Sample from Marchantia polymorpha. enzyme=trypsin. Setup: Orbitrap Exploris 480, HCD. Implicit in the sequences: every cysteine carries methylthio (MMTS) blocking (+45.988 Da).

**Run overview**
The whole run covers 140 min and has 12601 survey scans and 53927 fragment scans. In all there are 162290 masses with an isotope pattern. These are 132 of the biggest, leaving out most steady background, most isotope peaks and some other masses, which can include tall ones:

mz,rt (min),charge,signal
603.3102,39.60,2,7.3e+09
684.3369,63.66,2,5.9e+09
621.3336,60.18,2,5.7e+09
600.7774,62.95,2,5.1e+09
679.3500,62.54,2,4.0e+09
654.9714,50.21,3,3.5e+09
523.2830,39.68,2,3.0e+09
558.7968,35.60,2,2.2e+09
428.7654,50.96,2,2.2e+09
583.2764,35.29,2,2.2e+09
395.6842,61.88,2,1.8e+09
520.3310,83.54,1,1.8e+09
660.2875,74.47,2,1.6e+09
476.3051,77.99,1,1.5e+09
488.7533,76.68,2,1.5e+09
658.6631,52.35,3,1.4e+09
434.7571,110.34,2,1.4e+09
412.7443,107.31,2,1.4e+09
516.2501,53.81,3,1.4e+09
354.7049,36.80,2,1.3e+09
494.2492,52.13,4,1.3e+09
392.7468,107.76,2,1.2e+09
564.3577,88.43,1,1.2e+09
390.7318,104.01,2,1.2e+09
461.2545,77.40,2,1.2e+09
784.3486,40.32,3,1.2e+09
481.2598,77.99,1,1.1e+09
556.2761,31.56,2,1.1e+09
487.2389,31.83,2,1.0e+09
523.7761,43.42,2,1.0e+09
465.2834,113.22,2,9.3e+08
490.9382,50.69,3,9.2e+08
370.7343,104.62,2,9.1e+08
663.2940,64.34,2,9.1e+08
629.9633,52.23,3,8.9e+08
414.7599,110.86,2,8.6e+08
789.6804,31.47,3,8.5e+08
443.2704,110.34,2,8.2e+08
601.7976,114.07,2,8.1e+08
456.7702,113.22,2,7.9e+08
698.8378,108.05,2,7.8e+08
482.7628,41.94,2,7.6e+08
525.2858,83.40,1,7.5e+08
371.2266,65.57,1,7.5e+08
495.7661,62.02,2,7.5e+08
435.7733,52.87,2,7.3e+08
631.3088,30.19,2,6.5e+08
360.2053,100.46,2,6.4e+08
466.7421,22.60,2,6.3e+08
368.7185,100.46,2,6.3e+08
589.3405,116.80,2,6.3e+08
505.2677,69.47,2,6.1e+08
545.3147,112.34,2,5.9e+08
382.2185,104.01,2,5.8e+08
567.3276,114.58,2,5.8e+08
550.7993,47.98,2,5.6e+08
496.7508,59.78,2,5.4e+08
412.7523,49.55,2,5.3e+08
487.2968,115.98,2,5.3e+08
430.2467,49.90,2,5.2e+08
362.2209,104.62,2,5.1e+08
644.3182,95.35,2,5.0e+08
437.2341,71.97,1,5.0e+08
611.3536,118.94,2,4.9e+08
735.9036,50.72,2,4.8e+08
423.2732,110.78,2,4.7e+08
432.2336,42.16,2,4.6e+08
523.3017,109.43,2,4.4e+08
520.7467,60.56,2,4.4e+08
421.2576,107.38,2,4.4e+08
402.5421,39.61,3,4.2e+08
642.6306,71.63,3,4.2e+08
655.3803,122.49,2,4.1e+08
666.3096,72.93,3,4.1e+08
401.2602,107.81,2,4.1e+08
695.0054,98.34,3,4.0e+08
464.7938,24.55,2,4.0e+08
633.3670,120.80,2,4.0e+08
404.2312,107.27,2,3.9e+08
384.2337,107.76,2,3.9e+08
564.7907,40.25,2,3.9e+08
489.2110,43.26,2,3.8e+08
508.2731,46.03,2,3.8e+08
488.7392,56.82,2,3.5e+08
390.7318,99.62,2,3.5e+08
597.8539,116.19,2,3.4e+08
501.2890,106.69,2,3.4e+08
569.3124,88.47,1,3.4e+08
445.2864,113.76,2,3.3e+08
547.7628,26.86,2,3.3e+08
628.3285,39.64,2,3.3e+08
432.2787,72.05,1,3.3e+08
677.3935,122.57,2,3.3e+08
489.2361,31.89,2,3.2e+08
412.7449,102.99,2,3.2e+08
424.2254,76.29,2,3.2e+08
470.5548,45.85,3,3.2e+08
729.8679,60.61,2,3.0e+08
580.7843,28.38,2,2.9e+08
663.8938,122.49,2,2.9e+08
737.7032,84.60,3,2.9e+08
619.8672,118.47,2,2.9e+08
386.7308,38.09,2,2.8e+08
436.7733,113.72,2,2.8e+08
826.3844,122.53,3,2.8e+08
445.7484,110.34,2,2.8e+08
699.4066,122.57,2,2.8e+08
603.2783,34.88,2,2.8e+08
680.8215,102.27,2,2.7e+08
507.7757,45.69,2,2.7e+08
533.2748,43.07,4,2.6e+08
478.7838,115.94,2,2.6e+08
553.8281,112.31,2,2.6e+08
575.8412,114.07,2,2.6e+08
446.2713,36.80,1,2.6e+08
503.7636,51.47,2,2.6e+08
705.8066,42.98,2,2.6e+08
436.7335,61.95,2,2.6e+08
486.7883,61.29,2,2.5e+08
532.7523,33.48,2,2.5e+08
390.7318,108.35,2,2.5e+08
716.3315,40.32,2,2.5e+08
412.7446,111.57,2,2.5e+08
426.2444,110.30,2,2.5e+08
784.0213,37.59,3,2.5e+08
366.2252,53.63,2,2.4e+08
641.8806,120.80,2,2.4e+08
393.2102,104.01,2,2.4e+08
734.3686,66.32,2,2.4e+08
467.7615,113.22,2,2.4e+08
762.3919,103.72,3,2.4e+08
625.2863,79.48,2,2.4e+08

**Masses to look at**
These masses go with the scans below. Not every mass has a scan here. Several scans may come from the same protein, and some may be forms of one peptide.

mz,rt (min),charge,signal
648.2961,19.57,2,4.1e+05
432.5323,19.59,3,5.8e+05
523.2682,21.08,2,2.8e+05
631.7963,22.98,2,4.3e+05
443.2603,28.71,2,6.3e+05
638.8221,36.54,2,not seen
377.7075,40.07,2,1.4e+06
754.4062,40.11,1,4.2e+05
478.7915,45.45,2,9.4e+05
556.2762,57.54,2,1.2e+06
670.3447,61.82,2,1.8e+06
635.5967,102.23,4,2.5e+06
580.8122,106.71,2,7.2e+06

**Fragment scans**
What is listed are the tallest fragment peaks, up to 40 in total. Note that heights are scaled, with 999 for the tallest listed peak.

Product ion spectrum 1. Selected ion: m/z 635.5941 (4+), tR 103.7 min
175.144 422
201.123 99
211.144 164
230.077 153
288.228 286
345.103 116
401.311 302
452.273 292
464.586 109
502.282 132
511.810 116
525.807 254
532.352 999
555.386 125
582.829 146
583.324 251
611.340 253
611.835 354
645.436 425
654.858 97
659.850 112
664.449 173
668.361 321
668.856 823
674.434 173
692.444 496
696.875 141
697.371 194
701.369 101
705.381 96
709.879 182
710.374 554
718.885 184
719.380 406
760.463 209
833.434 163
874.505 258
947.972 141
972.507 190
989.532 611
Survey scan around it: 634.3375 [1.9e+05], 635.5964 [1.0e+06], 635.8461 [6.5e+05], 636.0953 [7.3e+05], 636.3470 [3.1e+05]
Peaks accounted for: none made
Leading candidate: not identified

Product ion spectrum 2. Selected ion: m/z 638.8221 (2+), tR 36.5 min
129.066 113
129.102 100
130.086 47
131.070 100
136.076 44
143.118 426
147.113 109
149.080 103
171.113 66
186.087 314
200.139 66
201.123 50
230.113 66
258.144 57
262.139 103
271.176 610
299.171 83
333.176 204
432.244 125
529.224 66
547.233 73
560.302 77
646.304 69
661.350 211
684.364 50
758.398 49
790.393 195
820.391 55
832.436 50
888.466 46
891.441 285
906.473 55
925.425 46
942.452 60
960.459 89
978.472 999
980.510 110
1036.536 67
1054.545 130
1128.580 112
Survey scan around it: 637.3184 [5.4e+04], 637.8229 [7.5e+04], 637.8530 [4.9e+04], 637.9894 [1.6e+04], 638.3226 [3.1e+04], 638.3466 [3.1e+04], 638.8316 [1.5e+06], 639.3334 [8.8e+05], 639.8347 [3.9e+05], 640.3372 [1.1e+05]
Peaks accounted for:
978.472,y9+
271.176,a4+
143.118,internal GI-CO
186.087,b3+
891.441,y8+
661.350,y6+
333.176,y3+
790.393,y7+
432.244,y4+
129.066,b2+
147.113,y1+
262.139,y2+
129.102,y1-H2O+
960.459,y9-H2O+
299.171,b4+
560.302,y5+
230.113,internal TQ
171.113,internal GI
258.144,internal GIS
201.123,internal IS
130.086,y1-NH3+
Leading candidate: AGGISTETQVADK
Confidence: 99%
Competing matches: n/a
Source protein: 1-phosphatidylinositol 4-kinase (AXG93_1433s1260, A0A176W8W1)

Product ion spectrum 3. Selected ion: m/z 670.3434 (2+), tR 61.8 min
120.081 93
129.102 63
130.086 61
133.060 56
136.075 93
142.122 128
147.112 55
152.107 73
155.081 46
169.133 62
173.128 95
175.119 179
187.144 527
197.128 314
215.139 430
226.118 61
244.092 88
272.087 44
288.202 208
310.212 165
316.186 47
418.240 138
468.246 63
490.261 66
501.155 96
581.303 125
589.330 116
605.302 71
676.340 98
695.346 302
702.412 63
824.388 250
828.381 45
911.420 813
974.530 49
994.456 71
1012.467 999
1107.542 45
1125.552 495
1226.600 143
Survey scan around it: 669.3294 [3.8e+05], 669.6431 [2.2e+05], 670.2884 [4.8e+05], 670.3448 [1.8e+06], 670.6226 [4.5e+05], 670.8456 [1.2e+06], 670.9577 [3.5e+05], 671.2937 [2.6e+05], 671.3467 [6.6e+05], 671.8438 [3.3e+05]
Peaks accounted for:
1012.467,y9+
911.420,y8+
187.144,a2+
1125.552,y10+
215.139,b2+
197.128,b2-H2O+
695.346,y6+
824.388,y7+
175.119,y1+
310.212,b3-H2O+
1226.600,y11+
418.240,y4+
581.303,y5+
136.075,immonium Y
244.092,internal EN
994.456,y9-H2O+
316.186,internal TLT
1107.542,y10-H2O+
Leading candidate: LTLTSENYGSVR
Confidence: 99%
Competing matches: n/a
Source protein: AB hydrolase-1 domain-containing protein (AXG93_939s1410, A0A176VMU5)

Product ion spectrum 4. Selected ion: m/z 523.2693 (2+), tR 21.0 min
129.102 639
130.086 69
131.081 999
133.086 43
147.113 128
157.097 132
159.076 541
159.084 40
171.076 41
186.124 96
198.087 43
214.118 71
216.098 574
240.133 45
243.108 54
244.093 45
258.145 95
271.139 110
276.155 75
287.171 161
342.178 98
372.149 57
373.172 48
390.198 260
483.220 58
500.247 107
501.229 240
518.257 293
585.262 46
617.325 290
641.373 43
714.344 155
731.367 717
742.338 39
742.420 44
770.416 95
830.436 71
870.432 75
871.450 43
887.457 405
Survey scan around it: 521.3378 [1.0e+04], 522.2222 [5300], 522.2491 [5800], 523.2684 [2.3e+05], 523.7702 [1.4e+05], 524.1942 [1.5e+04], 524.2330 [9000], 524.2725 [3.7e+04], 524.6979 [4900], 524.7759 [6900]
Peaks accounted for:
131.081,a2+
731.367,y6+
129.102,y1-H2O+
216.098,b3+
159.076,b2+
887.457,y8+
518.257,y4+
617.325,y5+
390.198,y3+
501.229,y4-NH3+
714.344,y6-NH3+
157.097,internal GV
147.113,y1+
271.139,internal GVN
500.247,y4-H2O+
342.178,internal NVQ
186.124,internal VN-CO
258.145,y2-H2O+
870.432,y8-NH3+
276.155,y2+
214.118,internal VN
830.436,y7+
130.086,y1-NH3+
372.149,internal QNE
243.108,internal QN
373.172,y3-NH3+
244.093,internal NE
198.087,b3-H2O+
Leading candidate: SAGVNVQNEK
Confidence: 90%
Competing matches: n/a
Source protein: Rubisco LSMT substrate-binding domain-containing protein (AXG93_4876s1110, A0A176WC59)

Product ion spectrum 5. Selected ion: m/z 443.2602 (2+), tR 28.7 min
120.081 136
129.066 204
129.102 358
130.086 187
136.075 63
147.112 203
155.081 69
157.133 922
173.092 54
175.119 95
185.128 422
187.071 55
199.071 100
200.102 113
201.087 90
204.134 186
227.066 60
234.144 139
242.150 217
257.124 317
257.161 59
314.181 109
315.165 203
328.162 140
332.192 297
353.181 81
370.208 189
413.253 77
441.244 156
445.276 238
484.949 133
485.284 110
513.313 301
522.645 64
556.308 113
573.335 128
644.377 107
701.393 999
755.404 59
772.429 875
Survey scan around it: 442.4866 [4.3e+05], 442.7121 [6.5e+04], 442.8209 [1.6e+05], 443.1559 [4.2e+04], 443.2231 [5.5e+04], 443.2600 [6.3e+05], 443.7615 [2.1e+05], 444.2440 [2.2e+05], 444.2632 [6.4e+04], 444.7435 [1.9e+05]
Peaks accounted for:
701.393,y7+
157.133,a2+
772.429,y8+
185.128,b2+
129.102,y1-H2O+
257.124,internal GAQ
332.192,y3+
445.276,y4+
242.150,b3+
129.066,internal AG
147.112,y1+
315.165,y3-NH3+
370.208,internal QLQ
130.086,y1-NH3+
204.134,y2+
441.244,b5+
328.162,internal AGAQ
573.335,y5+
556.308,y5-NH3+
200.102,internal AQ
314.181,y3-H2O+
644.377,y6+
413.253,a5+
755.404,y8-NH3+
Leading candidate: IAGAQLQGK
Confidence: 99%
Competing matches: n/a
Source protein: BPL/LPL catalytic domain-containing protein (AXG93_1962s1570, A0A176WDN0)

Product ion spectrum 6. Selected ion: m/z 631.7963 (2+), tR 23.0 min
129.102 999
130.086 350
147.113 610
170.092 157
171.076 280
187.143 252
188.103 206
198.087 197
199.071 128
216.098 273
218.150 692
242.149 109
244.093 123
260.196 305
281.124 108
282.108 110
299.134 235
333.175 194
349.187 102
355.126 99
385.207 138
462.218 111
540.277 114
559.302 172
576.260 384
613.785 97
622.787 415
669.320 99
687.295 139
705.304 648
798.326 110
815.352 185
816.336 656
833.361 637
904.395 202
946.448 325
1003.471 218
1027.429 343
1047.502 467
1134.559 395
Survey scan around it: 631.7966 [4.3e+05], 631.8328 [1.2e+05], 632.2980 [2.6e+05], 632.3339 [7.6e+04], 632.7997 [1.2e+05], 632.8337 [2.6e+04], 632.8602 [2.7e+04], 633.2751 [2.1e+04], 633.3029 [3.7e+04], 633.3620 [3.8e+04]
Peaks accounted for:
129.102,y1-H2O+
218.150,y2+
816.336,y7-NH3+
705.304,y6+
833.361,y7+
147.113,y1+
1047.502,y9+
622.787,p-H2O++
576.260,y5+
130.086,y1-NH3+
1027.429,b9-H2O+
946.448,y8+
216.098,b2+
299.134,b3-H2O+
188.103,a2+
198.087,b2-H2O+
333.175,y3+
815.352,y7-H2O+
687.295,y6-H2O+
199.071,b2-NH3+
244.093,internal EN
540.277,b5-H2O+
462.218,y4+
242.149,internal LQ
669.320,b6-H2O+
Leading candidate: QSTLQENEDAK
Confidence: 99%
Competing matches: n/a
Source protein: Rubisco LSMT substrate-binding domain-containing protein (AXG93_4876s1110, A0A176WC59)

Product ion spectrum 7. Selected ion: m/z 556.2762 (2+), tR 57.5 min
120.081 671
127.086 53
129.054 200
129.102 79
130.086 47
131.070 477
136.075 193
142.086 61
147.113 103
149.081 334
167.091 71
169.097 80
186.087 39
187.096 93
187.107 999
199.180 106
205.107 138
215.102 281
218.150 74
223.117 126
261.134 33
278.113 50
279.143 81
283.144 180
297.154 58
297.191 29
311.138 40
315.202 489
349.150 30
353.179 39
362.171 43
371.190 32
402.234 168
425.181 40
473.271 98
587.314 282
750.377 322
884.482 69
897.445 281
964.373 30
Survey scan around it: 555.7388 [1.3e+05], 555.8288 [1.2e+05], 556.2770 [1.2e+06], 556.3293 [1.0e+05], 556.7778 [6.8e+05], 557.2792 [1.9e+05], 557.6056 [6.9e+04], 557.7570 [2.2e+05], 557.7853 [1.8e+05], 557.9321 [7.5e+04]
Peaks accounted for:
187.107,a2+
120.081,immonium F
315.202,y3+
750.377,y7+
587.314,y6+
215.102,b2+
897.445,y8+
136.075,immonium Y
283.144,internal FY-CO
402.234,y4+
147.113,y1+
473.271,y5+
169.097,internal PA
129.102,y1-H2O+
218.150,y2+
278.113,internal YN
130.086,y1-NH3+
362.171,b3+
425.181,internal FYN
311.138,internal FY
186.087,internal NA
349.150,internal YNA
297.191,y3-H2O+
Leading candidate: DVFYNASPAK
Confidence: 99%
Competing matches: n/a
Source protein: AB hydrolase-1 domain-containing protein (AXG93_939s1410, A0A176VMU5)

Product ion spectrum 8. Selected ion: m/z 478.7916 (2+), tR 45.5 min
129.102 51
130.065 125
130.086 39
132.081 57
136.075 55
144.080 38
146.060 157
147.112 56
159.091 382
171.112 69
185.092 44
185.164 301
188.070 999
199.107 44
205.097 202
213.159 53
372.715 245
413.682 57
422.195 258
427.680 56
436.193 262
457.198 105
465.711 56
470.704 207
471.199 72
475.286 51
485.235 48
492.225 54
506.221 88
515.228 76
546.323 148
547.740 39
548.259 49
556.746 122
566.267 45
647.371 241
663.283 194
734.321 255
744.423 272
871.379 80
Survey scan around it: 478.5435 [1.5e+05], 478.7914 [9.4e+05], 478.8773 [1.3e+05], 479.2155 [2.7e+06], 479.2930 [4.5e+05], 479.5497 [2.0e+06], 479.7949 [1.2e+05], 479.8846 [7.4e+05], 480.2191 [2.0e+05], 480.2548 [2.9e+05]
Peaks accounted for:
185.164,a2+
744.423,y7+
372.715,y7++
647.371,y6+
546.323,y5+
147.112,y1+
213.159,b2+
129.102,y1-H2O+
475.286,y4+
485.235,internal PTASQ
130.086,y1-NH3+
Leading candidate: VIPTASQLK
Confidence: 90%
Competing matches: n/a
Source protein: Uncharacterized protein (AXG93_4079s1300, A0A176VT94)

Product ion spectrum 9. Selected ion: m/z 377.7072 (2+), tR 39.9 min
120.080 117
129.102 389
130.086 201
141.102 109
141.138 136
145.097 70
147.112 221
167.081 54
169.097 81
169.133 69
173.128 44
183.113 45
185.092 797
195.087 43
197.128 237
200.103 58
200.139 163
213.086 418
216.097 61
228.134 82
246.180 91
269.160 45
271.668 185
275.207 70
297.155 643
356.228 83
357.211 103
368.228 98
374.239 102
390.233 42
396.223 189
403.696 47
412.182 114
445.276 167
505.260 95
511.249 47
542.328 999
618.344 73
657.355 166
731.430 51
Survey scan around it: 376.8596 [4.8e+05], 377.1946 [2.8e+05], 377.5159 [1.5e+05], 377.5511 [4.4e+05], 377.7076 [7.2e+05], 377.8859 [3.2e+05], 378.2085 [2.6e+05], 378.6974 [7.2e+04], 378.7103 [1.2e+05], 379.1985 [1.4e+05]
Peaks accounted for:
542.328,y5+
185.092,a2+
297.155,internal PAQ
213.086,b2+
129.102,y1-H2O+
147.112,y1+
130.086,y1-NH3+
396.223,internal PAQV
271.668,y5++
445.276,y4+
657.355,y6+
200.139,internal QV-CO
412.182,internal DPAQ
141.102,internal PA-CO
357.211,y3-NH3+
374.239,y3+
246.180,y2+
356.228,y3-H2O+
228.134,internal QV
169.097,internal PA
200.103,internal AQ
Leading candidate: PDPAQVK
Confidence: 99%
Competing matches: n/a
Source protein: Uncharacterized protein (AXG93_4079s1300, A0A176VT94)

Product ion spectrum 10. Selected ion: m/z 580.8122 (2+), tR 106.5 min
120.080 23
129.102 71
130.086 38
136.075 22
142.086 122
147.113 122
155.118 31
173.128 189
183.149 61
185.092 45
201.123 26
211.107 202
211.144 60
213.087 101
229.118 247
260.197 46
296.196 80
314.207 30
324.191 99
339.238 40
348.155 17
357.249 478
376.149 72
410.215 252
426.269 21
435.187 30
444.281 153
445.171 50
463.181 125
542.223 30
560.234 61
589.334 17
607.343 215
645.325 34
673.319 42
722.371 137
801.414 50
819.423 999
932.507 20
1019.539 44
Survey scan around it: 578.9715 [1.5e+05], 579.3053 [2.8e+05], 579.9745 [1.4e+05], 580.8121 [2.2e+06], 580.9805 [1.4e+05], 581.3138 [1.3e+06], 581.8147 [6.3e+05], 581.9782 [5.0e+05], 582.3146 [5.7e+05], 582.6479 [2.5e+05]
Peaks accounted for:
819.423,y7+
357.249,y3+
410.215,y7++
229.118,b2+
607.343,y5+
211.107,b2-H2O+
444.281,y4+
722.371,y6+
463.181,internal PDYS
142.086,b1+
147.113,y1+
213.087,internal PD
324.191,b3-H2O+
376.149,internal PDY
129.102,y1-H2O+
183.149,internal IP-CO
560.234,internal PDYSP
211.144,internal IP
801.414,y7-H2O+
260.197,y2+
185.092,internal SP
1019.539,y9+
673.319,internal PDYSPL
339.238,y3-H2O+
130.086,y1-NH3+
314.207,a3+
201.123,a2+
136.075,immonium Y
426.269,y4-H2O+
932.507,y8+
348.155,internal YSP
589.334,y5-H2O+
Leading candidate: [+42.0106]-VSIPDYSPLK
Confidence: 99%
Competing matches: n/a
Source protein: Uncharacterized protein (AXG93_4079s1300, A0A176VT94)

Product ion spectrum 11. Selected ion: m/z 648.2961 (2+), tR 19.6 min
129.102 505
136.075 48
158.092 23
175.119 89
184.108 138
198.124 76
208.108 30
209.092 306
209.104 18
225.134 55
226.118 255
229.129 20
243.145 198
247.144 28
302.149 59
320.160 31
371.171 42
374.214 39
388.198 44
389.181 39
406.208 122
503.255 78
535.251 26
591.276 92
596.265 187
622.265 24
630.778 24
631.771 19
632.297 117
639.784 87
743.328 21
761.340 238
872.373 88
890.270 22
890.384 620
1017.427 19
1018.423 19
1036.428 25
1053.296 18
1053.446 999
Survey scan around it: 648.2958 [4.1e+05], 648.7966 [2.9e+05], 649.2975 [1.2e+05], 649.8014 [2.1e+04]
Peaks accounted for:
1053.446,y8+
890.384,y7+
226.118,b2-NH3+
761.340,y6+
243.145,b2+
406.208,b3+
632.297,y5+
591.276,y9++
175.119,y1+
872.373,y7-H2O+
639.784,p-NH3++
503.255,y4+
225.134,b2-H2O+
136.075,immonium Y
388.198,b3-H2O+
374.214,y3+
389.181,b3-NH3+
535.251,b4+
1036.428,y8-NH3+
158.092,y1-NH3+
743.328,y6-H2O+
229.129,y2-NH3+
Leading candidate: NKYEEEEQAR
Confidence: 99%
Competing matches: n/a
Source protein: Uncharacterized protein (AXG93_4079s1300, A0A176VT94)

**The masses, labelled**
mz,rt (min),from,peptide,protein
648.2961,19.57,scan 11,NKYEEEEQAR,Uncharacterized protein (A0A176VT94)
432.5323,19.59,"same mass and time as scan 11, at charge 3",NKYEEEEQAR,Uncharacterized protein (A0A176VT94)
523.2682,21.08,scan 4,SAGVNVQNEK,Rubisco LSMT substrate-binding domain-containing protein (A0A176WC59)
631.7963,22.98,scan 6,QSTLQENEDAK,Rubisco LSMT substrate-binding domain-containing protein (A0A176WC59)
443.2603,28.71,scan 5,IAGAQLQGK,BPL/LPL catalytic domain-containing protein (A0A176WDN0)
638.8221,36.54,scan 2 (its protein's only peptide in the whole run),AGGISTETQVADK,1-phosphatidylinositol 4-kinase (A0A176W8W1) (rests on one peptide)
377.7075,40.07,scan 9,PDPAQVK,Uncharacterized protein (A0A176VT94)
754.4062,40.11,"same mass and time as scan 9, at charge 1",PDPAQVK,Uncharacterized protein (A0A176VT94)
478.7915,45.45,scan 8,VIPTASQLK,Uncharacterized protein (A0A176VT94)
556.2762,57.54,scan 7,DVFYNASPAK,AB hydrolase-1 domain-containing protein (A0A176VMU5)
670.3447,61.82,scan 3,LTLTSENYGSVR,AB hydrolase-1 domain-containing protein (A0A176VMU5)
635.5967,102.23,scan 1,not assigned,-
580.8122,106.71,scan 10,[+42.0106]-VSIPDYSPLK,Uncharacterized protein (A0A176VT94)

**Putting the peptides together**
- Scans 3 and 7: 2 peptides of AB hydrolase-1 domain-containing protein (AXG93_939s1410, A0A176VMU5). These scans cover residues 273-282 and 303-314 of its 375 residues.
- Scans 4 and 6: 2 peptides of Rubisco LSMT substrate-binding domain-containing protein (AXG93_4876s1110, A0A176WC59). These scans cover residues 84-93 and 97-107 of its 545 residues.
- Scans 8, 9, 10 and 11: 4 peptides of Uncharacterized protein (AXG93_4079s1300, A0A176VT94). These scans cover residues 140-149, 151-160, 273-279 and 552-560 of its 737 residues.